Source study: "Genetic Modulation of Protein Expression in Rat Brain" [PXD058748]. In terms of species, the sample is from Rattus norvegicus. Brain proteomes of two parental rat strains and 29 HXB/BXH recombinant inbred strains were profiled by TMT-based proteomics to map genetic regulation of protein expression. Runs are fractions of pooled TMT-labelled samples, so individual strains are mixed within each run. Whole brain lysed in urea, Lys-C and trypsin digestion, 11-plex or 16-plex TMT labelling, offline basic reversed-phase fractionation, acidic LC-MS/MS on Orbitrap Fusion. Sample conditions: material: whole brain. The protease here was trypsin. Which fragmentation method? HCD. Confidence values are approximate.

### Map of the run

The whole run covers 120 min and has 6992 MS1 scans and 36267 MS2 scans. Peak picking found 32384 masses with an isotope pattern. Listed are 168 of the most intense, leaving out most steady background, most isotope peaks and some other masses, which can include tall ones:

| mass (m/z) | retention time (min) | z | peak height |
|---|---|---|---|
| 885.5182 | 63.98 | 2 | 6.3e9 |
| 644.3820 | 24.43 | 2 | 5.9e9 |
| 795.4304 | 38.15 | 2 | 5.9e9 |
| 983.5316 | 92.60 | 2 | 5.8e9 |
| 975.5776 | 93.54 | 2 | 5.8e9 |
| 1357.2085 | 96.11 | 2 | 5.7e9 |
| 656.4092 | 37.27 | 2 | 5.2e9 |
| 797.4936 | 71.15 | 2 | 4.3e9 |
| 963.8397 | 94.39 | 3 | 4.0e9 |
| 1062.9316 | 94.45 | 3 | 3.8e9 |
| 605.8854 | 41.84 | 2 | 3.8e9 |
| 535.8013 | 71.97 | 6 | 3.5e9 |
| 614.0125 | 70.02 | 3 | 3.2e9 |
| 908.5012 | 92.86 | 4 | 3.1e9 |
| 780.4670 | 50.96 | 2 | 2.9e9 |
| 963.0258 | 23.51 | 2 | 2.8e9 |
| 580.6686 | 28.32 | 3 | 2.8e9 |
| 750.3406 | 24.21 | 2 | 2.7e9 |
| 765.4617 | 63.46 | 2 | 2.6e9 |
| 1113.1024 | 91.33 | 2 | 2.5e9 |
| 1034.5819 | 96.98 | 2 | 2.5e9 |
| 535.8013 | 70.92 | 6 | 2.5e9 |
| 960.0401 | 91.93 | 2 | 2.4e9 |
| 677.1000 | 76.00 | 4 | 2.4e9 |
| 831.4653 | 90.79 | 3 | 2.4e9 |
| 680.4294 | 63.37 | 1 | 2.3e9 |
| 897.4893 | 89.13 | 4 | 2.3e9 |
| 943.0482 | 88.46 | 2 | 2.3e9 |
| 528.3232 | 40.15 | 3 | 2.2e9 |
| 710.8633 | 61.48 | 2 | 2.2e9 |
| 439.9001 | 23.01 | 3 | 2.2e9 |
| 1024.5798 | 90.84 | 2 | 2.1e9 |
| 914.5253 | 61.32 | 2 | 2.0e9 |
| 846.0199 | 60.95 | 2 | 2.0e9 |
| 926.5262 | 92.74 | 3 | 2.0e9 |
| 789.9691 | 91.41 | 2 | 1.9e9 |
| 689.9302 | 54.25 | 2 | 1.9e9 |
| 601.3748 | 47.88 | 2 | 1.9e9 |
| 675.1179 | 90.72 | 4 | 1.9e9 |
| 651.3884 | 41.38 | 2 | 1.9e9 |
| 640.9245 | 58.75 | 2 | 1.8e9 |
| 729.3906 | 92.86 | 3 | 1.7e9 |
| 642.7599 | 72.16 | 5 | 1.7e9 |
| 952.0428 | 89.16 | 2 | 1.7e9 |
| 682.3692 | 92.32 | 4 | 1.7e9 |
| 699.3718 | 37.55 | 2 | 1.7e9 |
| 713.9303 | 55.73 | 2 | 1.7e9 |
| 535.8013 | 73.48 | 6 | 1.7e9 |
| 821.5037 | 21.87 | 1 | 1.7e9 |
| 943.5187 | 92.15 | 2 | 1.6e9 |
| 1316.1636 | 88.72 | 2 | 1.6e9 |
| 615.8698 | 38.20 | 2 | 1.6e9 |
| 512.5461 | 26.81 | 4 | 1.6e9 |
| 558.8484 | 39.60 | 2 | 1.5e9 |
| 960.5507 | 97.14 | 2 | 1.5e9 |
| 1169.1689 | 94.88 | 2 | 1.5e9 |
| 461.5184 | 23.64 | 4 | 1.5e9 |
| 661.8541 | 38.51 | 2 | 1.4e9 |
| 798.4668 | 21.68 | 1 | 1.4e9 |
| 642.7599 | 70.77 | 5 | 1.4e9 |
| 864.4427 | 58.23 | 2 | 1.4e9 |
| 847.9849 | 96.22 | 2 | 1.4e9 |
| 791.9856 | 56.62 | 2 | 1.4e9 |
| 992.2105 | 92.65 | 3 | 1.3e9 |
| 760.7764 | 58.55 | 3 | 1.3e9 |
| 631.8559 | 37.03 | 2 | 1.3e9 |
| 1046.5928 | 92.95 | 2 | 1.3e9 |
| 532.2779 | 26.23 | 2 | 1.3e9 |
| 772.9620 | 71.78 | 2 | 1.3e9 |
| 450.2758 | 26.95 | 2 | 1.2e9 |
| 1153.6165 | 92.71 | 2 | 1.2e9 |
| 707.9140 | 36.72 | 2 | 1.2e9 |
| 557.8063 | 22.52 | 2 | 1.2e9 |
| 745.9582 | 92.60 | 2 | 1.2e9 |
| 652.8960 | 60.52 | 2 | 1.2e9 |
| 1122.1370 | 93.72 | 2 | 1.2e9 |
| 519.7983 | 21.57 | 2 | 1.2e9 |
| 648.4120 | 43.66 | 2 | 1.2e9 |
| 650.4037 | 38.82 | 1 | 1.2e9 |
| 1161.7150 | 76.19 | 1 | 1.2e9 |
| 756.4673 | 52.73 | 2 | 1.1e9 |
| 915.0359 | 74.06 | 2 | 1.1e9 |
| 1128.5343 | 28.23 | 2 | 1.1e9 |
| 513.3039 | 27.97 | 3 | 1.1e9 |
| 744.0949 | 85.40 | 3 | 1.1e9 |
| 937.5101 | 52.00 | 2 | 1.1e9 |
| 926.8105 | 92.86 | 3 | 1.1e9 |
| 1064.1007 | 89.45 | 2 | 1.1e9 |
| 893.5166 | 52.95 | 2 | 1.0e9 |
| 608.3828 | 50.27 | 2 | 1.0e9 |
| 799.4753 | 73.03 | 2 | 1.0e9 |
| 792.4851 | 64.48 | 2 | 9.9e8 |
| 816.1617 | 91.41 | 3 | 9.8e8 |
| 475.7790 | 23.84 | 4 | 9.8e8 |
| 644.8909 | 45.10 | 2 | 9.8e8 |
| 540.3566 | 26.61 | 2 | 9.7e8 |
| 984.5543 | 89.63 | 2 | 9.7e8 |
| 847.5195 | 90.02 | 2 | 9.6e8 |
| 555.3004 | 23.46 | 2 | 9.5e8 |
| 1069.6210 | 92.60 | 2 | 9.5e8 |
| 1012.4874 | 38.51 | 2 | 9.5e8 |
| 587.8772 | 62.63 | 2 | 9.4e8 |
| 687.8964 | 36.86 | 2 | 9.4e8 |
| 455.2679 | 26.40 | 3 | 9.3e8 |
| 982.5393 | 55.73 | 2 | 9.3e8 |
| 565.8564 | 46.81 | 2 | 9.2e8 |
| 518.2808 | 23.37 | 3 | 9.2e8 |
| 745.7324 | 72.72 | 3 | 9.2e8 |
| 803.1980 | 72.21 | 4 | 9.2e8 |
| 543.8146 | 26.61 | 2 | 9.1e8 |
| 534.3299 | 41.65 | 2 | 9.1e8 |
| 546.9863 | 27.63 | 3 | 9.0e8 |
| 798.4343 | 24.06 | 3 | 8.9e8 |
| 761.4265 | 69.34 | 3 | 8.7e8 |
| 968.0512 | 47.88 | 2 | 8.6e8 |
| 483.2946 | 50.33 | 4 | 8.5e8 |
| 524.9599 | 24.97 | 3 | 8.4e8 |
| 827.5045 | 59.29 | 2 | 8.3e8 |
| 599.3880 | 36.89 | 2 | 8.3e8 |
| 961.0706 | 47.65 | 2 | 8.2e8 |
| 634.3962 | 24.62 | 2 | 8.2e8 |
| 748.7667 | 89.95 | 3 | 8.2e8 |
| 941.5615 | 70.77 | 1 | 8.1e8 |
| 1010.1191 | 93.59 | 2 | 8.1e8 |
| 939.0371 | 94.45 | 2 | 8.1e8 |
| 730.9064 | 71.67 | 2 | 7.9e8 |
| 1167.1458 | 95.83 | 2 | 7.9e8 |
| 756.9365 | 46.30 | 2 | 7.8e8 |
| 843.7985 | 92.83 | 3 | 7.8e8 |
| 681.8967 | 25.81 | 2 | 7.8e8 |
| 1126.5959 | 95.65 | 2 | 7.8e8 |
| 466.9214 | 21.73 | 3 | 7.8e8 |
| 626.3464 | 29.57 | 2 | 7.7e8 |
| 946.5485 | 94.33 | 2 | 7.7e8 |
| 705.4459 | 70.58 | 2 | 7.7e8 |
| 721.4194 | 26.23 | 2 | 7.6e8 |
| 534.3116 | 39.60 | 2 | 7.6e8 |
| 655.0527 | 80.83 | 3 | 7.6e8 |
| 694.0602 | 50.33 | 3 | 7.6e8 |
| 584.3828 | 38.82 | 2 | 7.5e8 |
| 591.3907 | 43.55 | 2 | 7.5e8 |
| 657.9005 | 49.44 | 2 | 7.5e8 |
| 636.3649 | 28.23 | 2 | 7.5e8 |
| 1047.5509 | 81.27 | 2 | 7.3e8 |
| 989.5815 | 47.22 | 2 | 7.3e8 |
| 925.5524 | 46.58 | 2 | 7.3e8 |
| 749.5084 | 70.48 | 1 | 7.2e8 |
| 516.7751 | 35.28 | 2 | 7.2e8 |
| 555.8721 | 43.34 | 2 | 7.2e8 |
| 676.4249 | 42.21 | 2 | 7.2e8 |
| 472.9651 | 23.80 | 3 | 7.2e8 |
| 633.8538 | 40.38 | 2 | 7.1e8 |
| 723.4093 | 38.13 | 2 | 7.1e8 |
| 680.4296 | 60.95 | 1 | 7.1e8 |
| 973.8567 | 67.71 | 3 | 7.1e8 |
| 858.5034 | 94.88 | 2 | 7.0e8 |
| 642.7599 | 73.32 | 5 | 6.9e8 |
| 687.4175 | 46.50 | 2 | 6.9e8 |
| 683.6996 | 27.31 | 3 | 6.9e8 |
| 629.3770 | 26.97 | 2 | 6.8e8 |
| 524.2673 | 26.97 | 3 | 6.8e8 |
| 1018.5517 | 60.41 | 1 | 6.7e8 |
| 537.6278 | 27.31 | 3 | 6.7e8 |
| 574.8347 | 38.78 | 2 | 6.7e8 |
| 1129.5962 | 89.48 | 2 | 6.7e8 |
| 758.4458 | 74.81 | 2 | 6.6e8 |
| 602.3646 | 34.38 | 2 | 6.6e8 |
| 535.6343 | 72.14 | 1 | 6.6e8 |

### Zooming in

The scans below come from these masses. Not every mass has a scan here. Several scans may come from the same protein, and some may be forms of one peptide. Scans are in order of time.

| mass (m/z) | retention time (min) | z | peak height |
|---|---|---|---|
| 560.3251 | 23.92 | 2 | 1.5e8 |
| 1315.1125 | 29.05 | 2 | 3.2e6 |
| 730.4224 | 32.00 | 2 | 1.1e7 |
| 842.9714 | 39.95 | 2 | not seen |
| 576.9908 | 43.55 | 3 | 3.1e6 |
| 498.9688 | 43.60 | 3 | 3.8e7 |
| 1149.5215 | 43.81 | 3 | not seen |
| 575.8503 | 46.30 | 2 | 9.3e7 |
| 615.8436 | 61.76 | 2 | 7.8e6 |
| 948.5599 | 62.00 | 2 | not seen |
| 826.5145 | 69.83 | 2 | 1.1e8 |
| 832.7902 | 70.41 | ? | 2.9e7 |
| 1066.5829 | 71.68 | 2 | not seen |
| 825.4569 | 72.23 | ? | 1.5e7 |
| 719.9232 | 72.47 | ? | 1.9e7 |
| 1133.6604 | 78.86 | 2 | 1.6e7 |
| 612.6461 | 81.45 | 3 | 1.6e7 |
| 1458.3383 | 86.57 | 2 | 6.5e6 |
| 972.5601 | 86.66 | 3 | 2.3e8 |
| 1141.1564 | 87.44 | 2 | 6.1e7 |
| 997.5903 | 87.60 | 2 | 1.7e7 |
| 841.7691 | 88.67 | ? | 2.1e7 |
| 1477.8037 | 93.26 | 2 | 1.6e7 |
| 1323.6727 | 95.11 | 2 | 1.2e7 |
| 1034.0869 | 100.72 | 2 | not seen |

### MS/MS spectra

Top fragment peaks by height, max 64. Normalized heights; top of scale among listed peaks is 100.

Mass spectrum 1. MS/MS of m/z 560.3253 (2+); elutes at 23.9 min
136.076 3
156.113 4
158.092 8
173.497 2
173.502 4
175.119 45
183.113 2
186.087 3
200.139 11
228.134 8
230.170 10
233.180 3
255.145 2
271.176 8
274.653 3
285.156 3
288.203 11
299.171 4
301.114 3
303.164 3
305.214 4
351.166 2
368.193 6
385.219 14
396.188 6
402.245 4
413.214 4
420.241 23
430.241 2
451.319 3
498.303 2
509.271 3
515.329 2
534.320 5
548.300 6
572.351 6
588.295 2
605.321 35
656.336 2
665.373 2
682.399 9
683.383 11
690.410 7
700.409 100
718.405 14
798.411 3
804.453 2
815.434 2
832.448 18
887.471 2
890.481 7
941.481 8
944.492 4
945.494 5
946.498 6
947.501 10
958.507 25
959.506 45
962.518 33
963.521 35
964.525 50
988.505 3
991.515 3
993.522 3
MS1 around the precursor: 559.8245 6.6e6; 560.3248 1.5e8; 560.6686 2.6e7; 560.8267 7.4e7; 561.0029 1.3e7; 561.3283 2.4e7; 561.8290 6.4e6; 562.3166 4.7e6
Annotation: {"175.119": "y(1) +R", "288.203": "y(2) +I", "402.245": "y(3) +N", "515.329": "y(4) +I", "572.351": "y(5) +G", "700.409": "y(6) +Q", "420.241": "b(1) +(tmtpro)-D", "548.300": "b(2) +Q", "605.321": "b(3) +G", "718.405": "b(4) +I", "832.448": "b(5) +N", "158.092": "y(1)-17", "271.176": "y(2)-17", "385.219": "y(3)-17", "498.303": "y(4)-17", "683.383": "y(6)-17", "588.295": "b(3)-17", "690.410": "a(4)", "804.453": "a(5)", "186.087": "internal QG", "200.139": "internal IN-28", "228.134": "internal IN", "285.156": "internal GIN", "299.171": "internal QGI", "413.214": "internal QGIN", "305.214": "whole tag"}
Peptide call: (tmtpro)-DQGINIR - 99%
Protein: Clathrin interactor 1 (Clint1, A0A0G2JW94)

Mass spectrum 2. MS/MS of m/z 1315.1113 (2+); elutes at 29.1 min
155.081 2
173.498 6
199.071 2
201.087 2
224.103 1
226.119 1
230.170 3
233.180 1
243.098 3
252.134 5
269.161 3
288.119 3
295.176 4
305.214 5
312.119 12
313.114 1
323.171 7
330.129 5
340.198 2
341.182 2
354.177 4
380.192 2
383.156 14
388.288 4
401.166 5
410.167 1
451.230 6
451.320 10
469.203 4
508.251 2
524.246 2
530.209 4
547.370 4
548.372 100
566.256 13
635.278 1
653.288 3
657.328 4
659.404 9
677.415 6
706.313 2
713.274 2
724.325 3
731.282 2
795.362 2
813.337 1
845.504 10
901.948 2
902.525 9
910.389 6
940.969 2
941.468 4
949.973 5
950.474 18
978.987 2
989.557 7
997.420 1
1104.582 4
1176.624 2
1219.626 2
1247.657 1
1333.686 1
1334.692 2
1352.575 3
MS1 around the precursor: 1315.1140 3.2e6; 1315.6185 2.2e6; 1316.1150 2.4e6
Annotation: {"451.320": "y(1) +K(tmtpro)", "548.372": "y(2) +P", "677.415": "y(3) +E", "845.504": "y(5) +PA", "902.525": "y(6) +G", "989.557": "y(7) +S", "1104.582": "y(8) +D", "1333.686": "y(11) +SAA", "949.973": "y(17)^2+", "243.098": "b(2) +(ac)-AE", "330.129": "b(3) +S", "401.166": "b(4) +A", "530.209": "b(5) +E", "731.282": "b(8) +SGG", "659.404": "y(3)-18", "940.969": "y(17)-18^2+", "941.468": "y(17)-17^2+", "312.119": "b(3)-18", "383.156": "b(4)-18", "713.274": "b(8)-18", "155.081": "internal GP", "201.087": "internal AE", "226.119": "internal PGA", "252.134": "internal GPP", "288.119": "internal ESA", "323.171": "internal PPGA", "354.177": "internal PGAQ", "451.230": "internal PPGAQ", "469.203": "internal PGAQD", "566.256": "internal PPGAQD", "305.214": "whole tag", "1334.692": "y(11) M+1"}
Peptide call: (ac)-AESAESGGPPGAQDSAADSGPAEPK(tmtpro) - 99%
Protein: Ubiquilin-1 (Ubqln1, Q9JJP9)

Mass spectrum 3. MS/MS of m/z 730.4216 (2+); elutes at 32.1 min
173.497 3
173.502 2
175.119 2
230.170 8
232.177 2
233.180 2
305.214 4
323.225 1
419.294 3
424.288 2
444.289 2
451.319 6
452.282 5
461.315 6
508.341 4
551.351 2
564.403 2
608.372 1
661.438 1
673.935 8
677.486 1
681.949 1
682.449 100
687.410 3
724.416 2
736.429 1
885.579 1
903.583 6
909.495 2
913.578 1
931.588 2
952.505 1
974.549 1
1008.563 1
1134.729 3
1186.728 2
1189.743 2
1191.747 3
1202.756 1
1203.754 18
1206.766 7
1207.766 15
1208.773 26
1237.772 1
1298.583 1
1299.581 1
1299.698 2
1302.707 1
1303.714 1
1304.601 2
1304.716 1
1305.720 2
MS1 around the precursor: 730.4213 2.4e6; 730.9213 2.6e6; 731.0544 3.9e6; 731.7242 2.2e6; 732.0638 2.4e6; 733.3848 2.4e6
Annotation: {"451.319": "y(1) +K(tmtpro)", "508.341": "y(2) +G", "724.416": "y(4) +SE", "909.495": "y(6) +GQ", "1008.563": "y(7) +V", "452.282": "b(1) +(tmtpro)-F", "551.351": "b(2) +V", "608.372": "b(3) +G", "736.429": "b(4) +Q", "952.505": "b(6) +SE", "424.288": "a(1)", "305.214": "whole tag"}
Peptide call: (tmtpro)-FVGQSEGK(tmtpro) - 90%
Protein: SAFB-like transcription modulator (Sltm, A0A0G2K904)

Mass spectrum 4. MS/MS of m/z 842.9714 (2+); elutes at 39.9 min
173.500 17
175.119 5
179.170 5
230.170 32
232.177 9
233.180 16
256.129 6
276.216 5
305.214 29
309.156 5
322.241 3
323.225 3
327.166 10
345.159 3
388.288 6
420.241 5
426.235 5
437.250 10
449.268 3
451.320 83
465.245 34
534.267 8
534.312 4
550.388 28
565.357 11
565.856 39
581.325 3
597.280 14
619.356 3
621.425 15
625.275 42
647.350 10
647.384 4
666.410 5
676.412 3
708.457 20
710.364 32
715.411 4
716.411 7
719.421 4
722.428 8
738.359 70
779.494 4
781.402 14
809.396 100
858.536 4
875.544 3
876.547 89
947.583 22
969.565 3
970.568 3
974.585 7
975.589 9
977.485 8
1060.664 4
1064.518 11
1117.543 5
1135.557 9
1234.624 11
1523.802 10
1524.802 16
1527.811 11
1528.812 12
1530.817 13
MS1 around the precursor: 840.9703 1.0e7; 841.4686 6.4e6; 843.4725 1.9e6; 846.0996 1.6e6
Annotation: {"451.320": "y(1) +K(tmtpro)", "550.388": "y(2) +V", "621.425": "y(3) +A", "708.457": "y(4) +S", "779.494": "y(5) +A", "876.547": "y(6) +P", "947.583": "y(7) +A", "1060.664": "y(8) +L", "465.245": "b(1) +(tmtpro)-C(cam)", "625.275": "b(2) +C(cam)", "738.359": "b(3) +L", "809.396": "b(4) +A", "977.485": "b(6) +PA", "1064.518": "b(7) +S", "1135.557": "b(8) +A", "1234.624": "b(9) +V", "858.536": "y(6)-18", "1117.543": "b(8)-18", "437.250": "a(1)", "597.280": "a(2)", "710.364": "a(3)", "781.402": "a(4)", "256.129": "internal PAS", "327.166": "internal APAS", "345.159": "internal C(cam)LA", "426.235": "internal PASAV", "305.214": "whole tag"}
Peptide call: (tmtpro)-C(cam)C(cam)LAPASAVK(tmtpro) - 99%
Protein: Threonine synthase-like 2 (Thnsl2, Q5M7T9)

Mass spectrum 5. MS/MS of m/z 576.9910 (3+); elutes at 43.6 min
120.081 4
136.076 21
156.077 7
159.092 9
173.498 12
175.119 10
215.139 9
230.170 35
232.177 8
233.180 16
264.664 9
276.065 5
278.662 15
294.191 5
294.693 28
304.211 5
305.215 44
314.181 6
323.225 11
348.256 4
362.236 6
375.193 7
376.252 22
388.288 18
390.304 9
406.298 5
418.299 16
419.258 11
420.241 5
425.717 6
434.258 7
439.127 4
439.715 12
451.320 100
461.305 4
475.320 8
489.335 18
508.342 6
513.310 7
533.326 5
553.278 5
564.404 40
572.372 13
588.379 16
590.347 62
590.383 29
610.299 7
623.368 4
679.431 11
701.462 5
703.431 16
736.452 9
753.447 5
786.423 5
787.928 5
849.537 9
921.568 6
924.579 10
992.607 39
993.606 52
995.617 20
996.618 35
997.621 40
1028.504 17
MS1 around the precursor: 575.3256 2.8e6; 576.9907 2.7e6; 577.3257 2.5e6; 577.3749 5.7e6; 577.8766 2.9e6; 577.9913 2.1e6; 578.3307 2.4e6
Annotation: {"451.320": "y(1) +K(tmtpro)", "588.379": "y(2) +H", "294.693": "y(2)^2+", "701.462": "y(3) +L", "376.252": "b(1) +(tmtpro)-A", "489.335": "b(2) +L", "590.383": "b(3) +T", "753.447": "b(4) +Y", "1028.504": "b(6) +C(cam)D", "572.372": "b(3)-18", "348.256": "a(1)", "439.127": "internal YC(cam)D", "136.076": "immonium Y", "305.215": "whole tag"}
Peptide call: (tmtpro)-ALTYC(cam)DLHK(tmtpro) - 99%
Protein: Voltage-gated inwardly rectifying potassium channel KCNH2 (Kcnh2, O08962) (or a close relative)

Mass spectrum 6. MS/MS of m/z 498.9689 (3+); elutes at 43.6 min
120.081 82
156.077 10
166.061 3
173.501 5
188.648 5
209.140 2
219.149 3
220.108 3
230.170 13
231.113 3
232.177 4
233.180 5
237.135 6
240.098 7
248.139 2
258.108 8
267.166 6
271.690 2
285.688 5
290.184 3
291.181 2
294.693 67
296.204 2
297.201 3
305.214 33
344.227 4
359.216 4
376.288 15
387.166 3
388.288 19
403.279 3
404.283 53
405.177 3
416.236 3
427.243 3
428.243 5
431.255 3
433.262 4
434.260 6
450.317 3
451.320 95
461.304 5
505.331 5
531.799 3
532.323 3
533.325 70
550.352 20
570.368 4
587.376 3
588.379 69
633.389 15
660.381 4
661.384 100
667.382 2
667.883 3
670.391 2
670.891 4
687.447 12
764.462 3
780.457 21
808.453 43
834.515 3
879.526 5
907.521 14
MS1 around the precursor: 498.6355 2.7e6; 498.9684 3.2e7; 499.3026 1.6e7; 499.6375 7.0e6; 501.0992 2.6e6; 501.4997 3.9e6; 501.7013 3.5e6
Annotation: {"451.320": "y(1) +K(tmtpro)", "588.379": "y(2) +H", "294.693": "y(2)^2+", "687.447": "y(3) +V", "344.227": "y(3)^2+", "834.515": "y(4) +F", "404.283": "b(1) +(tmtpro)-V", "533.325": "b(2) +E", "661.384": "b(3) +Q", "808.453": "b(4) +F", "907.521": "b(5) +V", "570.368": "y(2)-18", "376.288": "a(1)", "505.331": "a(2)", "633.389": "a(3)", "780.457": "a(4)", "879.526": "a(5)", "209.140": "internal VH-28", "237.135": "internal VH", "240.098": "internal EQ-18", "258.108": "internal EQ", "387.166": "internal EQF-18", "405.177": "internal EQF", "120.081": "immonium F", "305.214": "whole tag"}
Peptide call: (tmtpro)-VEQFVHK(tmtpro) - 99%
Protein: Phosphatidylinositol transfer protein, cytoplasmic 1 (Pitpnc1, A0A8I6A182)

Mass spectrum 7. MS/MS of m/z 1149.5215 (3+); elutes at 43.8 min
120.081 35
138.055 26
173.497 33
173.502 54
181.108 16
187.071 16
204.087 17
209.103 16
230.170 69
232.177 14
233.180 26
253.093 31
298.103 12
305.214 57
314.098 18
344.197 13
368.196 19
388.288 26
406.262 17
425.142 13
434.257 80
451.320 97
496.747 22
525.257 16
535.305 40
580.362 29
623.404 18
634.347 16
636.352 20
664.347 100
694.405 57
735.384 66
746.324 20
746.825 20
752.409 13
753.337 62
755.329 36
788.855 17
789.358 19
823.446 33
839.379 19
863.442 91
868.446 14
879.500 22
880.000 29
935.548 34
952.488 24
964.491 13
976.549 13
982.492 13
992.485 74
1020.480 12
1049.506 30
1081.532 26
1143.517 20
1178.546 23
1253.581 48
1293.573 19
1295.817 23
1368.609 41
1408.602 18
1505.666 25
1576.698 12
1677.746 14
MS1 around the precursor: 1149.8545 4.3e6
Annotation: {"451.320": "y(1) +K(tmtpro)", "580.362": "y(2) +E", "694.405": "y(3) +N", "823.446": "y(4) +E", "952.488": "y(5) +E", "1081.532": "y(6) +E", "1253.581": "y(8) +GD", "1368.609": "y(9) +D", "1505.666": "y(10) +H", "753.337": "y(10)^2+", "1576.698": "y(11) +A", "788.855": "y(11)^2+", "1677.746": "y(12) +T", "839.379": "y(12)^2+", "434.257": "b(1) +(tmtpro)-E", "535.305": "b(2) +T", "664.347": "b(3) +E", "735.384": "b(4) +A", "863.442": "b(5) +Q", "992.485": "b(6) +E", "1049.506": "b(7) +G", "1178.546": "b(8) +E", "1293.573": "b(9) +D", "1408.602": "b(10) +D", "406.262": "a(1)", "636.352": "a(3)", "964.491": "a(6)", "1143.517": "precursor-18^3+", "181.108": "internal AH-28", "187.071": "internal EG", "209.103": "internal AH", "253.093": "internal HD", "425.142": "internal HDGD", "120.081": "immonium F", "305.214": "whole tag", "789.358": "y(11)^2+ M+1"}
Peptide call: (tmtpro)-ETEAQEGEDDTFLTAHDGDEEENEK(tmtpro) - 99%
Protein: SAFB-like transcription modulator (Sltm, A0A0G2K904)

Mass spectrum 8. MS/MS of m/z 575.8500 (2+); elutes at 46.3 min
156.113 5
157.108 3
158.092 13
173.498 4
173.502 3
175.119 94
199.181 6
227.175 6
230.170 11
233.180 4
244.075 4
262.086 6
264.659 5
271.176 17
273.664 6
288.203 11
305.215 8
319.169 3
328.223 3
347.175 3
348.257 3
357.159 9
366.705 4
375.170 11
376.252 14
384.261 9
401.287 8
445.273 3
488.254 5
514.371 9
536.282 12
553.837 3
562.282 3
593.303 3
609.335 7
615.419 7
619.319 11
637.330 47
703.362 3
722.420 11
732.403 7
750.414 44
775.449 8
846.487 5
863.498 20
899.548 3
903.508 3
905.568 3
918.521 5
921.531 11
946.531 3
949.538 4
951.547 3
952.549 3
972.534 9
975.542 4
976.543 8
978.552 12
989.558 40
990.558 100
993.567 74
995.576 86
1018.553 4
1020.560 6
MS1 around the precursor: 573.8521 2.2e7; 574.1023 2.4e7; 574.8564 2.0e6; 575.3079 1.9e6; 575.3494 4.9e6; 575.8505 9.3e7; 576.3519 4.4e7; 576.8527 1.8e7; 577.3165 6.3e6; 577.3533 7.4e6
Annotation: {"175.119": "y(1) +R", "288.203": "y(2) +L", "401.287": "y(3) +L", "514.371": "y(4) +I", "615.419": "y(5) +T", "775.449": "y(6) +C(cam)", "376.252": "b(1) +(tmtpro)-A", "536.282": "b(2) +C(cam)", "637.330": "b(3) +T", "750.414": "b(4) +I", "863.498": "b(5) +L", "157.108": "y(1)-18", "158.092": "y(1)-17", "271.176": "y(2)-17", "384.261": "y(3)-17", "619.319": "b(3)-18", "732.403": "b(4)-18", "348.257": "a(1)", "609.335": "a(3)", "722.420": "a(4)", "328.223": "internal TIL", "357.159": "internal C(cam)TI-18", "375.170": "internal C(cam)TI", "488.254": "internal C(cam)TIL", "305.215": "whole tag"}
Peptide call: (tmtpro)-AC(cam)TILLR - 99%
Protein: T-complex protein 1 subunit gamma (Cct3, Q6P502)

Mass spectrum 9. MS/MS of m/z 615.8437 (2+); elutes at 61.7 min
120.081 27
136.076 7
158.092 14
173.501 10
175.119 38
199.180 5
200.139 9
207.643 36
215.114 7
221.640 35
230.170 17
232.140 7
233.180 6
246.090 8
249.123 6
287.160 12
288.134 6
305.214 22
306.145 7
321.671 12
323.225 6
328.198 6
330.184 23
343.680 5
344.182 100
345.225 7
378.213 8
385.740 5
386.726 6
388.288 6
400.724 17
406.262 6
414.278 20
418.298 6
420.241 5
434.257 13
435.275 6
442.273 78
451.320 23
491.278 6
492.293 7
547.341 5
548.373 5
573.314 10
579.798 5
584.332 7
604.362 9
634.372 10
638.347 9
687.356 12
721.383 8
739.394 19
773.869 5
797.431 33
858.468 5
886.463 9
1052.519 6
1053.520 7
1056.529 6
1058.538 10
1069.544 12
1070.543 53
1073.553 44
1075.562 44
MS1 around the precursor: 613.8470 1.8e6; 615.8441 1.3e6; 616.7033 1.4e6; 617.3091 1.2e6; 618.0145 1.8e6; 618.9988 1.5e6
Annotation: {"175.119": "y(1) +R", "232.140": "y(2) +G", "345.225": "y(3) +L", "492.293": "y(4) +F", "797.431": "y(7) +GFT", "434.257": "b(1) +(tmtpro)-E", "491.278": "b(2) +G", "638.347": "b(3) +F", "739.394": "b(4) +T", "886.463": "b(5) +F", "158.092": "y(1)-17", "215.114": "y(2)-17", "328.198": "y(3)-17", "721.383": "b(4)-18", "406.262": "a(1)", "858.468": "a(5)", "288.134": "internal GFT-18", "306.145": "internal GFT", "120.081": "immonium F", "305.214": "whole tag"}
Peptide call: (tmtpro)-EGFTFLGR - 99%
Protein: Roundabout guidance receptor 2 (Robo2, A0ABK0LCL0)

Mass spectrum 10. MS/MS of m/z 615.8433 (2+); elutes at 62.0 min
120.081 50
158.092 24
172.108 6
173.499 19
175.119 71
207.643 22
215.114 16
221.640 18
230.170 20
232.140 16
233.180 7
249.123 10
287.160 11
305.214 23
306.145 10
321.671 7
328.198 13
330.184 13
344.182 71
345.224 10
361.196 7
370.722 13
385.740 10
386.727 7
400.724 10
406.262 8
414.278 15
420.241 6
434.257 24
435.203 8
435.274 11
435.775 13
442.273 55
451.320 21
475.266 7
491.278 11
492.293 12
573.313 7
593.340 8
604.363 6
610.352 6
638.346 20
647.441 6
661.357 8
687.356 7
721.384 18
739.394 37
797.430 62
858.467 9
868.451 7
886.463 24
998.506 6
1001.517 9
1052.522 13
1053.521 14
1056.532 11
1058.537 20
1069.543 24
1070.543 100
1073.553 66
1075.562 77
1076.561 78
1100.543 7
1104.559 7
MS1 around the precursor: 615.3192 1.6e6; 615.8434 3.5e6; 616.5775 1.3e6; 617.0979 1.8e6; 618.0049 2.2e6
Same precursor as scan 9 and at about the same time. Recurring here: that scan's b(3), b(4), b(5), y(1), y(2), y(3), y(4) and y(7).
Annotation: {"175.119": "y(1) +R", "232.140": "y(2) +G", "345.224": "y(3) +L", "492.293": "y(4) +F", "593.340": "y(5) +T", "797.430": "y(7) +GF", "434.257": "b(1) +(tmtpro)-E", "491.278": "b(2) +G", "638.346": "b(3) +F", "739.394": "b(4) +T", "886.463": "b(5) +F", "158.092": "y(1)-17", "215.114": "y(2)-17", "328.198": "y(3)-17", "475.266": "y(4)-17", "721.384": "b(4)-18", "868.451": "b(5)-18", "406.262": "a(1)", "610.352": "a(3)", "858.467": "a(5)", "306.145": "internal GFT", "120.081": "immonium F", "305.214": "whole tag"}
Peptide call: (tmtpro)-EGFTFLGR - 99%
Protein: Roundabout guidance receptor 2 (Robo2, A0ABK0LCL0)

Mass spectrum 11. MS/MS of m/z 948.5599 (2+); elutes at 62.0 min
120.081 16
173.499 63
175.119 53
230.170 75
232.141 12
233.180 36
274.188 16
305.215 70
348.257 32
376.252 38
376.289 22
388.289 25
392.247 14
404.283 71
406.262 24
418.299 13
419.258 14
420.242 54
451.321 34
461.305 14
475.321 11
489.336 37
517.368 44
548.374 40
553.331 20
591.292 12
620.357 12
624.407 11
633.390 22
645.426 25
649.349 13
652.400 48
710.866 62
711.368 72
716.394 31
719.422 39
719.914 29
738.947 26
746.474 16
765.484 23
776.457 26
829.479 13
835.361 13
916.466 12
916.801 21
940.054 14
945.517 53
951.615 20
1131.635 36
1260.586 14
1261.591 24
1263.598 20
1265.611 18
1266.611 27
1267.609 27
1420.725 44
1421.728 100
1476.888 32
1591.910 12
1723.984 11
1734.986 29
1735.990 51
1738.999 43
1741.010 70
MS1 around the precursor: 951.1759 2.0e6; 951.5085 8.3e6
Annotation: {"175.119": "y(1) +R", "232.141": "y(2) +G", "719.422": "y(6)", "945.517": "y(8) +PE", "1476.888": "y(10) +VK(tmtpro)", "738.947": "y(10)^2+", "420.242": "b(1) +(tmtpro)-D", "951.615": "b(3) +VK(tmtpro)", "719.914": "b(7)^2+", "776.457": "b(8)^2+ +L", "392.247": "a(1)", "940.054": "precursor-17^2+", "120.081": "immonium F", "305.215": "whole tag"}
Peptide call: (tmtpro)-DVK(tmtpro)PENFLIGR - 99%
Protein: Casein kinase I isoform gamma-1 (Csnk1g1, Q62761) (or a close relative)

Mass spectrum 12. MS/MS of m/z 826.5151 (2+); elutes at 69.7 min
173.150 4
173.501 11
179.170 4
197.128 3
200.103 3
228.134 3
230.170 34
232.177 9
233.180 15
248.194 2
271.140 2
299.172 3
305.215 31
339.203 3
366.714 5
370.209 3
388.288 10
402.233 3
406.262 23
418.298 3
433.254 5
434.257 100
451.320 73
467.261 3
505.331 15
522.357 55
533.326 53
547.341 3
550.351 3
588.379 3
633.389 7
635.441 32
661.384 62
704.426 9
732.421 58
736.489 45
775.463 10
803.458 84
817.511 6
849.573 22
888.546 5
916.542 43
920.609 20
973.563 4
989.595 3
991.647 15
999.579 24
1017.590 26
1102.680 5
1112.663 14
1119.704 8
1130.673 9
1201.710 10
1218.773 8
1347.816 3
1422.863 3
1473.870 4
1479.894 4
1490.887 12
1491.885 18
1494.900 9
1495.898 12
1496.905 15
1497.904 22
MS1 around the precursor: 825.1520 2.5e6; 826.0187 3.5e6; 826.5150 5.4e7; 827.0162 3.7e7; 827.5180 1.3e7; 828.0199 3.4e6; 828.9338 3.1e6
Annotation: {"451.320": "y(1) +K(tmtpro)", "522.357": "y(2) +A", "635.441": "y(3) +L", "736.489": "y(4) +T", "849.573": "y(5) +L", "920.609": "y(6) +A", "991.647": "y(7) +A", "1119.704": "y(8) +Q", "1218.773": "y(9) +V", "434.257": "b(1) +(tmtpro)-E", "533.326": "b(2) +V", "661.384": "b(3) +Q", "732.421": "b(4) +A", "803.458": "b(5) +A", "916.542": "b(6) +L", "1017.590": "b(7) +T", "1130.673": "b(8) +L", "1201.710": "b(9) +A", "1102.680": "y(8)-17", "999.579": "b(7)-18", "1112.663": "b(8)-18", "406.262": "a(1)", "505.331": "a(2)", "633.389": "a(3)", "704.426": "a(4)", "775.463": "a(5)", "888.546": "a(6)", "989.595": "a(7)", "817.511": "precursor-18^2+", "200.103": "internal QA", "228.134": "internal VQ", "271.140": "internal QAA", "299.172": "internal VQA", "370.209": "internal VQAA", "305.215": "whole tag"}
Peptide call: (tmtpro)-EVQAALTLAK(tmtpro) - 99%
Protein: 3-hydroxyacyl-CoA dehydrogenase type-2 (Hsd17b10, O70351)

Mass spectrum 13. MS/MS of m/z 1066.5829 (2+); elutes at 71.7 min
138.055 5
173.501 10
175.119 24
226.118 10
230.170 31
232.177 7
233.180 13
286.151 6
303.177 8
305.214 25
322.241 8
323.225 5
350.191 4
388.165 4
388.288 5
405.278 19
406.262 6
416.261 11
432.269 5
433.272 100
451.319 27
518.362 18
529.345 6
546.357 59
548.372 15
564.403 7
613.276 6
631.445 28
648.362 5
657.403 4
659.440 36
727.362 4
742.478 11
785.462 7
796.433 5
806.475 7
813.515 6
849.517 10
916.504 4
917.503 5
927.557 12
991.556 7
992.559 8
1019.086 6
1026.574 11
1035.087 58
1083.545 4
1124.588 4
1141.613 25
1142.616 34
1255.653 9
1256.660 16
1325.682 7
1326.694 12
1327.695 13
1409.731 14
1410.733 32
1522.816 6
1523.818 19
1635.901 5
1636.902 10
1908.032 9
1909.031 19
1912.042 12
Annotation: {"175.119": "y(1) +R", "303.177": "y(2) +Q", "416.261": "y(3) +I", "529.345": "y(4) +L", "657.403": "y(5) +Q", "785.462": "y(6) +Q", "916.504": "y(7) +M", "1141.613": "y(9) +PQ", "1255.653": "y(10) +N", "1326.694": "y(11) +A", "433.272": "b(1) +(tmtpro)-Q", "546.357": "b(2) +L", "659.440": "b(3) +I", "806.475": "b(4) +M(ox)", "991.556": "b(6) +AN", "286.151": "y(2)-17", "1124.588": "y(9)-17", "1409.731": "y(12)-64", "1522.816": "y(13)-64", "1635.901": "y(14)-64", "742.478": "b(4)-64", "813.515": "b(5)-64", "927.557": "b(6)-64", "405.278": "a(1)", "518.362": "a(2)", "631.445": "a(3)", "226.118": "internal PQ", "388.165": "internal QMQ", "613.276": "internal PQMQQ", "305.214": "whole tag", "917.503": "y(7) M+1", "992.559": "b(6) M+1", "1142.616": "y(9) M+1", "1327.695": "y(11) M+1"}
Peptide call: (tmtpro)-QLIM(ox)ANPQMQQLIQR - 99%
Protein: Ubiquilin-1 (Ubqln1, Q9JJP9)

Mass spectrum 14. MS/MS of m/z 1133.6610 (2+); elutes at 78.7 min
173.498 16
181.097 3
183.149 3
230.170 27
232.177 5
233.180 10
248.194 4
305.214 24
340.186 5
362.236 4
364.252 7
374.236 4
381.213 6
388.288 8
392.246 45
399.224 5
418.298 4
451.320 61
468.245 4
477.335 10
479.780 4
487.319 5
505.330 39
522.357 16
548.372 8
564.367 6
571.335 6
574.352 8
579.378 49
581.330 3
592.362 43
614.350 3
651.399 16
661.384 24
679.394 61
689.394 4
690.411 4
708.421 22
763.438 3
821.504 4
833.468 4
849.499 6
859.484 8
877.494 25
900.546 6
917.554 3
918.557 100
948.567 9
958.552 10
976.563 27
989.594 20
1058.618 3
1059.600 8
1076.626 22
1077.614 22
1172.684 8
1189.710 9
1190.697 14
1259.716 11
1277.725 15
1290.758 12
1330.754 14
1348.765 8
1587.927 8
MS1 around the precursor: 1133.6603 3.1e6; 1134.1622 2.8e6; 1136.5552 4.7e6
Annotation: {"451.320": "y(1) +K(tmtpro)", "522.357": "y(2) +A", "579.378": "y(3) +G", "708.421": "y(4) +E", "821.504": "y(5) +L", "918.557": "y(6) +P", "989.594": "y(7) +A", "1076.626": "y(8) +S", "1189.710": "y(9) +L", "1290.758": "y(10) +T", "1587.927": "y(13) +PTV", "392.246": "b(1) +(tmtpro)-S", "505.330": "b(2) +L", "592.362": "b(3) +S", "679.394": "b(4) +S", "877.494": "b(6) +PT", "976.563": "b(7) +V", "1077.614": "b(8) +T", "1190.697": "b(9) +L", "1277.725": "b(10) +S", "1348.765": "b(11) +A", "690.411": "y(4)-18", "900.546": "y(6)-18", "1058.618": "y(8)-18", "487.319": "b(2)-18", "574.352": "b(3)-18", "661.384": "b(4)-18", "859.484": "b(6)-18", "958.552": "b(7)-18", "1059.600": "b(8)-18", "1172.684": "b(9)-18", "1259.716": "b(10)-18", "1330.754": "b(11)-18", "364.252": "a(1)", "477.335": "a(2)", "564.367": "a(3)", "651.399": "a(4)", "849.499": "a(6)", "948.567": "a(7)", "340.186": "internal PLE", "399.224": "internal PTVT", "468.245": "internal PLEGA", "305.214": "whole tag"}
Peptide call: (tmtpro)-SLSSPTVTLSAPLEGAK(tmtpro) - 99%
Protein: HECT-type E3 ubiquitin transferase (Nedd4l, F1LRN8)

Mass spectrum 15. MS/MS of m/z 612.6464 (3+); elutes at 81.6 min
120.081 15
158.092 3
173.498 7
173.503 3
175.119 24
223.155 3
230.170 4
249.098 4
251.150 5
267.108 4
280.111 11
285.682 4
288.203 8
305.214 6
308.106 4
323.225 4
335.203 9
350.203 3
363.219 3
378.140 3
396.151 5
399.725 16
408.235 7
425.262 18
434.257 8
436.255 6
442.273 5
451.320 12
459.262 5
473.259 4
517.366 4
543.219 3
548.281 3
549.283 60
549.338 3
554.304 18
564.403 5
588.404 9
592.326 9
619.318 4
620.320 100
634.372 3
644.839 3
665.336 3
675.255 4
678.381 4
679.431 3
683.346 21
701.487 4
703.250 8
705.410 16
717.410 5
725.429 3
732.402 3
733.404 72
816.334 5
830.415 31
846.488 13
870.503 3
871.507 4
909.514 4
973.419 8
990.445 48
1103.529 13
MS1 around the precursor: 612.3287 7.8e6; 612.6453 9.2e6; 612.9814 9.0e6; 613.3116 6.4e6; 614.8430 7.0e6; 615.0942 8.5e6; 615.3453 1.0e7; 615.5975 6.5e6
Annotation: {"175.119": "y(1) +R", "288.203": "y(2) +I", "425.262": "y(3) +H", "554.304": "y(4) +E", "683.346": "y(5) +E", "830.415": "y(6) +F", "990.445": "y(7) +C(cam)", "1103.529": "y(8) +I", "434.257": "b(1) +(tmtpro)-E", "549.283": "b(2) +D", "620.320": "b(3) +A", "733.404": "b(4) +L", "846.488": "b(5) +I", "158.092": "y(1)-17", "408.235": "y(3)-17", "665.336": "y(5)-18", "973.419": "y(7)-17", "592.326": "a(3)", "705.410": "a(4)", "223.155": "internal HI-28", "249.098": "internal EH-18", "251.150": "internal HI", "267.108": "internal EH", "280.111": "internal C(cam)F-28", "308.106": "internal C(cam)F", "378.140": "internal EEH-18", "396.151": "internal EEH", "543.219": "internal FEEH", "120.081": "immonium F", "305.214": "whole tag"}
Peptide call: (tmtpro)-EDALIC(cam)FEEHIR - 99%
Protein: Pre-mRNA processing factor 40 homolog B (Prpf40b, A0ABK0M0G0)

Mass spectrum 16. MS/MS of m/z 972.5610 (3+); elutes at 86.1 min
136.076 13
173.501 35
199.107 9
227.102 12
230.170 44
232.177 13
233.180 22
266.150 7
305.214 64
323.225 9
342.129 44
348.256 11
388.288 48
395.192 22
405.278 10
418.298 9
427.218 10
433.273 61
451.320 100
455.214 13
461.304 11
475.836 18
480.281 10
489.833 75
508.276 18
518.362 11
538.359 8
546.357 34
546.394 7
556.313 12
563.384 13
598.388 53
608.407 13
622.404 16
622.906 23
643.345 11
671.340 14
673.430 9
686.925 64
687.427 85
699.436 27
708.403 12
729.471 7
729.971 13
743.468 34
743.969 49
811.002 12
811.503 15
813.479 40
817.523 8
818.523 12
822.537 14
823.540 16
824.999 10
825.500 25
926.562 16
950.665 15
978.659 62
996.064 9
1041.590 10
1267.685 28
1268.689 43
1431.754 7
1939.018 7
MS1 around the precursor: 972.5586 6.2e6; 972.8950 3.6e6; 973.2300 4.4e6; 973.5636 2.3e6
Annotation: {"451.320": "y(1) +K(tmtpro)", "598.388": "y(2) +F", "699.436": "y(3) +T", "813.479": "y(4) +N", "926.562": "y(5) +I", "1041.590": "y(6) +D", "1267.685": "y(8) +PE", "433.273": "b(1) +(tmtpro)-Q", "546.357": "b(2) +L", "978.659": "b(3) +K(tmtpro)", "489.833": "b(3)^2+", "538.359": "b(4)^2+ +P", "622.404": "b(6)^2+ +PA", "686.925": "b(7)^2+ +E", "743.468": "b(8)^2+ +L", "824.999": "b(9)^2+ +Y", "405.278": "a(1)", "518.362": "a(2)", "950.665": "a(3)", "199.107": "internal PE-28", "227.102": "internal PE", "266.150": "internal PPA", "342.129": "internal PED", "395.192": "internal PPAE", "455.214": "internal PEDI", "508.276": "internal PPAEL", "546.394": "internal LK(tmtpro)", "671.340": "internal PPAELY", "136.076": "immonium Y", "305.214": "whole tag", "622.906": "b(6)^2+ M+1", "687.427": "b(7)^2+ M+1", "743.969": "b(8)^2+ M+1", "1268.689": "y(8) M+1"}
Peptide call: (tmtpro)-QLK(tmtpro)PPAELYPEDINTFK(tmtpro) - 99%
Protein: MICOS complex subunit MIC60 (Immt, A0A8I6A9C1)

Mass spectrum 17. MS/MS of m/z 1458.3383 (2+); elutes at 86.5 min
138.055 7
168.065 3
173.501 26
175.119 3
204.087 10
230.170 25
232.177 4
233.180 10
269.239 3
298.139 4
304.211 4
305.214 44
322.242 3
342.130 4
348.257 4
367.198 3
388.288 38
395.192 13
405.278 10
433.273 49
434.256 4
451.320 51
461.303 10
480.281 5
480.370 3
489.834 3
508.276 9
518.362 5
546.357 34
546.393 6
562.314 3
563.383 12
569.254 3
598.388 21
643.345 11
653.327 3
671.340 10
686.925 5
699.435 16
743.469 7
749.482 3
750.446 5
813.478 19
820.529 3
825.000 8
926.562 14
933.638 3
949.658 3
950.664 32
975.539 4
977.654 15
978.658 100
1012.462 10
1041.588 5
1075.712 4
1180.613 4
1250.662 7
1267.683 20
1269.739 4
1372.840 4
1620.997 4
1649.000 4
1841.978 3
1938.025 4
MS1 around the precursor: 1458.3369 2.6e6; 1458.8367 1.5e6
The same neutral mass as scan 16, in a different charge state and at about the same time. Shared peaks include scan 16's b(9)^2+, y(1), y(2), y(3), y(4), y(5), y(6) and y(8).
Annotation: {"451.320": "y(1) +K(tmtpro)", "598.388": "y(2) +F", "699.435": "y(3) +T", "813.478": "y(4) +N", "926.562": "y(5) +I", "1041.588": "y(6) +D", "1267.683": "y(8) +PE", "1938.025": "y(14)", "433.273": "b(1) +(tmtpro)-Q", "546.357": "b(2) +L", "978.658": "b(3) +K(tmtpro)", "1075.712": "b(4) +P", "1372.840": "b(7) +PAE", "743.469": "b(8)^2+ +L", "1649.000": "b(9) +Y", "825.000": "b(9)^2+", "1250.662": "y(8)-17", "405.278": "a(1)", "518.362": "a(2)", "950.664": "a(3)", "1620.997": "a(9)", "298.139": "internal PAE", "342.130": "internal PED", "395.192": "internal PPAE", "508.276": "internal PPAEL", "546.393": "internal LK(tmtpro)", "569.254": "internal PEDIN", "671.340": "internal PPAELY", "305.214": "whole tag"}
Peptide call: (tmtpro)-QLK(tmtpro)PPAELYPEDINTFK(tmtpro) - 99%
Protein: MICOS complex subunit MIC60 (Immt, A0A8I6A9C1)

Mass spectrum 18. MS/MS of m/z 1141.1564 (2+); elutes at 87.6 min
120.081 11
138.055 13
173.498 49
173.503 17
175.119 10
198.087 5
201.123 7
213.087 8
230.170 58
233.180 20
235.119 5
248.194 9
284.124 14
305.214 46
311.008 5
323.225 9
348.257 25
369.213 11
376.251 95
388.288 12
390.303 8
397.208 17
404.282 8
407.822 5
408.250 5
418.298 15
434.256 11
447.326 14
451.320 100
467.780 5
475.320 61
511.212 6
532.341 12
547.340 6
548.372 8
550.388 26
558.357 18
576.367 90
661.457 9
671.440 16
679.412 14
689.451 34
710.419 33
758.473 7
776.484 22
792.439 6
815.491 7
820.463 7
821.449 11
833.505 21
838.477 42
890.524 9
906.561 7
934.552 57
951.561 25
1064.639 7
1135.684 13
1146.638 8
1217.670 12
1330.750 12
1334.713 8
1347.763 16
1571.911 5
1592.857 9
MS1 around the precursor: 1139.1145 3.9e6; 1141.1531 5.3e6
Annotation: {"451.320": "y(1) +K(tmtpro)", "550.388": "y(2) +V", "710.419": "y(3) +C(cam)", "838.477": "y(4) +Q", "951.561": "y(5) +I", "1064.639": "y(6) +I", "1135.684": "y(7) +A", "1347.763": "y(9) +PD", "1592.857": "y(12) +SGT", "376.251": "b(1) +(tmtpro)-A", "475.320": "b(2) +V", "576.367": "b(3) +T", "689.451": "b(4) +I", "776.484": "b(5) +S", "833.505": "b(6) +G", "934.552": "b(7) +T", "1146.638": "b(9) +PD", "1217.670": "b(10) +A", "1330.750": "b(11) +I", "820.463": "y(4)-18", "821.449": "y(4)-17", "558.357": "b(3)-18", "671.440": "b(4)-18", "758.473": "b(5)-18", "815.491": "b(6)-18", "348.257": "a(1)", "447.326": "a(2)", "548.372": "a(3)", "661.457": "a(4)", "906.561": "a(7)", "201.123": "internal VT", "213.087": "internal PD", "284.124": "internal PDA", "397.208": "internal PDAI", "305.214": "whole tag"}
Peptide call: (tmtpro)-AVTISGTPDAIIQC(cam)VK(tmtpro) - 99%
Protein: Poly(rC) binding protein 3 (Pcbp3, A0ABK0LBV7)

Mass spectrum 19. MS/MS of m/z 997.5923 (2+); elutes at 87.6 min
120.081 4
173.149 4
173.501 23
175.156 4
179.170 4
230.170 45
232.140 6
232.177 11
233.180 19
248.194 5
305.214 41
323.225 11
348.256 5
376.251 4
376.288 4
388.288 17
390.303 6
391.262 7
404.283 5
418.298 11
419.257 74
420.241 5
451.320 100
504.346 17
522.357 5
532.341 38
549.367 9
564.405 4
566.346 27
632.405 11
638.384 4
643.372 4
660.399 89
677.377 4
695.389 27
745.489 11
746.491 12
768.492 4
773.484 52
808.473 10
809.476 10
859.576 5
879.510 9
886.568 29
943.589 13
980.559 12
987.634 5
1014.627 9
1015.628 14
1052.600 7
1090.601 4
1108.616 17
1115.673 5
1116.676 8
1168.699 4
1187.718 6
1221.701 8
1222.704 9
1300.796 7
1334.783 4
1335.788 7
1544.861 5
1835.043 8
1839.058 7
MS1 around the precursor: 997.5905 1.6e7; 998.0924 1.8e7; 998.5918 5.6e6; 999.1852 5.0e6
Annotation: {"451.320": "y(1) +K(tmtpro)", "566.346": "y(2) +D", "695.389": "y(3) +E", "808.473": "y(4) +I", "879.510": "y(5) +A", "980.559": "y(6) +T", "1108.616": "y(8) +GA", "1221.701": "y(9) +L", "1334.783": "y(10) +L", "419.257": "b(1) +(tmtpro)-N", "532.341": "b(2) +L", "660.399": "b(3) +Q", "773.484": "b(4) +L", "886.568": "b(5) +L", "943.589": "b(6) +G", "1014.627": "b(7) +A", "1115.673": "b(8) +T", "677.377": "y(3)-18", "1090.601": "y(8)-18", "643.372": "b(3)-17", "1168.699": "b(9)-18", "391.262": "a(1)", "504.346": "a(2)", "632.405": "a(3)", "745.489": "a(4)", "305.214": "whole tag", "809.476": "y(4) M+1", "1222.704": "y(9) M+1"}
Peptide call: (tmtpro)-NLQLLGATAIEDK(tmtpro) - 99%
Protein: Phospholipid-transporting ATPase (Atp8a1, A6JDA0)

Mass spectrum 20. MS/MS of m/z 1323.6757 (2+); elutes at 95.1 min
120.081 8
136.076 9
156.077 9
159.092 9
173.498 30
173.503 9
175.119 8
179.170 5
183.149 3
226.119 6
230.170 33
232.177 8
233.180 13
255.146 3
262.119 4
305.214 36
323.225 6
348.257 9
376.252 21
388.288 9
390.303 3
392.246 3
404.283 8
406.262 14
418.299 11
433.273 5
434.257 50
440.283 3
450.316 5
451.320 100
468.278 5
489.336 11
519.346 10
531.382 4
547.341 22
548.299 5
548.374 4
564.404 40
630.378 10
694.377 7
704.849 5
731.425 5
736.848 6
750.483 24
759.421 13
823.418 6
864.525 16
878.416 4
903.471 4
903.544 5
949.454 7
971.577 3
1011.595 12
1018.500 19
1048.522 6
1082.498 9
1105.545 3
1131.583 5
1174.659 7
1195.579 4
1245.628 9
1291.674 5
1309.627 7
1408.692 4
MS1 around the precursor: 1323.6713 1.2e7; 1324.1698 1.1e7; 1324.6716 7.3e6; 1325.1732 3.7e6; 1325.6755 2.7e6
Annotation: {"451.320": "y(1) +K(tmtpro)", "564.404": "y(2) +I", "750.483": "y(3) +W", "864.525": "y(4) +N", "1011.595": "y(5) +F", "1174.659": "y(6) +Y", "434.257": "b(1) +(tmtpro)-E", "547.341": "b(2) +L", "694.377": "b(3) +M(ox)", "823.418": "b(4) +E", "1082.498": "b(7) +GSD", "1195.579": "b(8) +L", "1309.627": "b(9) +N", "903.471": "y(12)-18^2+", "630.378": "b(3)-64", "759.421": "b(4)-64", "949.454": "b(6)-18", "1018.500": "b(7)-64", "1131.583": "b(8)-64", "1245.628": "b(9)-64", "1408.692": "b(10)-64", "406.262": "a(1)", "519.346": "a(2)", "1291.674": "precursor-64^2+", "262.119": "internal FN", "120.081": "immonium F", "136.076": "immonium Y", "159.092": "immonium W", "305.214": "whole tag"}
Peptide call: (tmtpro)-ELM(ox)EGSDLNYYFNWIK(tmtpro) - 99%
Protein: V-type proton ATPase subunit H (Atp6v1h, A0A8I6ACJ2)

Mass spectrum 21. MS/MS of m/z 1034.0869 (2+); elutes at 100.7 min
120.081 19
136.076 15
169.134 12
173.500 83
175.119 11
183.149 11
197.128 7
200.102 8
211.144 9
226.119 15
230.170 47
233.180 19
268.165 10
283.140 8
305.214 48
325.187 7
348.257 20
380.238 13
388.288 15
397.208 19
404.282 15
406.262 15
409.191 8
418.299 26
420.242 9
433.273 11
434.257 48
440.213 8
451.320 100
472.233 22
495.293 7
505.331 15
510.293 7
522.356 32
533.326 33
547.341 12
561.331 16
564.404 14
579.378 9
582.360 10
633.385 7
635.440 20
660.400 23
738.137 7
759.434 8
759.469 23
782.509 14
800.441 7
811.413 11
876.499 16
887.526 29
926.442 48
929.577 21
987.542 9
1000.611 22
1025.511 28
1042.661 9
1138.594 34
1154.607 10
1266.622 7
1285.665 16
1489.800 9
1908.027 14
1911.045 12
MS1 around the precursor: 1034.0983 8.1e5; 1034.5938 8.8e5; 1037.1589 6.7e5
Annotation: {"451.320": "y(1) +K(tmtpro)", "522.356": "y(2) +A", "635.440": "y(3) +L", "782.509": "y(4) +F", "929.577": "y(5) +F", "1042.661": "y(6) +L", "434.257": "b(1) +(tmtpro)-E", "533.326": "b(2) +V", "811.413": "b(4) +YD", "926.442": "b(5) +D", "1025.511": "b(6) +V", "1138.594": "b(7) +L", "1285.665": "b(8) +F", "406.262": "a(1)", "505.331": "a(2)", "120.081": "immonium F", "136.076": "immonium Y", "305.214": "whole tag"}
Peptide call: (tmtpro)-EVYDDVLFFLAK(tmtpro) - 99%
Protein: Pre-mRNA processing factor 40 homolog B (Prpf40b, A0ABK0M0G0)

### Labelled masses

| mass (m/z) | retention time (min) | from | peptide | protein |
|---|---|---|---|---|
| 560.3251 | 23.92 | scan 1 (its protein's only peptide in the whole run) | (tmtpro)-DQGINIR | Clint1 (rests on one peptide) |
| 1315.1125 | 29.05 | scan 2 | (ac)-AESAESGGPPGAQDSAADSGPAEPK(tmtpro) | Ubqln1 |
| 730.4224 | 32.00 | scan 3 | (tmtpro)-FVGQSEGK(tmtpro) | Sltm |
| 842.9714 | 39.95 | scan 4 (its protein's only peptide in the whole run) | (tmtpro)-C(cam)C(cam)LAPASAVK(tmtpro) | Thnsl2 (rests on one peptide) |
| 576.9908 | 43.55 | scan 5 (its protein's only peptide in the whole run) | (tmtpro)-ALTYC(cam)DLHK(tmtpro) | Kcnh2 (or a close relative) (rests on one peptide) |
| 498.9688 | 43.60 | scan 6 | (tmtpro)-VEQFVHK(tmtpro) | Pitpnc1 |
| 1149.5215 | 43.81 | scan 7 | (tmtpro)-ETEAQEGEDDTFLTAHDGDEEENEK(tmtpro) | Sltm |
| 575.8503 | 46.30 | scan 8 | (tmtpro)-AC(cam)TILLR | Cct3 |
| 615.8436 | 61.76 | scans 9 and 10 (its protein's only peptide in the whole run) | (tmtpro)-EGFTFLGR | Robo2 (rests on one peptide) |
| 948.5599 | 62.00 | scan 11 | (tmtpro)-DVK(tmtpro)PENFLIGR | Csnk1g1 (or a close relative) |
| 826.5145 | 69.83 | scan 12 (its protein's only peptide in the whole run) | (tmtpro)-EVQAALTLAK(tmtpro) | Hsd17b10 (rests on one peptide) |
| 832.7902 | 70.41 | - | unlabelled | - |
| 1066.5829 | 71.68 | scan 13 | (tmtpro)-QLIM(ox)ANPQMQQLIQR | Ubqln1 |
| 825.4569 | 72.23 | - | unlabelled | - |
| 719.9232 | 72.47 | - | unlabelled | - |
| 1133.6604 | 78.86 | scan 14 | (tmtpro)-SLSSPTVTLSAPLEGAK(tmtpro) | Nedd4l |
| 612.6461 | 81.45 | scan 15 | (tmtpro)-EDALIC(cam)FEEHIR | Prpf40b |
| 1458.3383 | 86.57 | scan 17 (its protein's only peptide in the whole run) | (tmtpro)-QLK(tmtpro)PPAELYPEDINTFK(tmtpro) | Immt (rests on one peptide) |
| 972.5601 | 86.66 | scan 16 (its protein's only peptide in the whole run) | (tmtpro)-QLK(tmtpro)PPAELYPEDINTFK(tmtpro) | Immt (rests on one peptide) |
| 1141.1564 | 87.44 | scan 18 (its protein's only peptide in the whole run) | (tmtpro)-AVTISGTPDAIIQC(cam)VK(tmtpro) | Pcbp3 (rests on one peptide) |
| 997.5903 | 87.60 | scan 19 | (tmtpro)-NLQLLGATAIEDK(tmtpro) | Atp8a1 |
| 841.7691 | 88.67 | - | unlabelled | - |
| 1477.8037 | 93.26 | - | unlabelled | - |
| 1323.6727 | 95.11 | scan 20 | (tmtpro)-ELM(ox)EGSDLNYYFNWIK(tmtpro) | Atp6v1h |
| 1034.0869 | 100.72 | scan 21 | (tmtpro)-EVYDDVLFFLAK(tmtpro) | Prpf40b |

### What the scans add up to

- Scans 2 and 13: 2 peptides of Ubiquilin-1 (Ubqln1, Q9JJP9). These scans cover residues 2-26 and 198-212 of its 582 residues.
- Scans 3 and 7: 2 peptides of SAFB-like transcription modulator (Sltm, A0A0G2K904). These scans cover residues 174-198 and 796-803 of its 1034 residues.
- Scans 15 and 21: 2 peptides of Pre-mRNA processing factor 40 homolog B (Prpf40b, A0ABK0M0G0). These scans cover residues 449-460 and 518-529 of its 930 residues.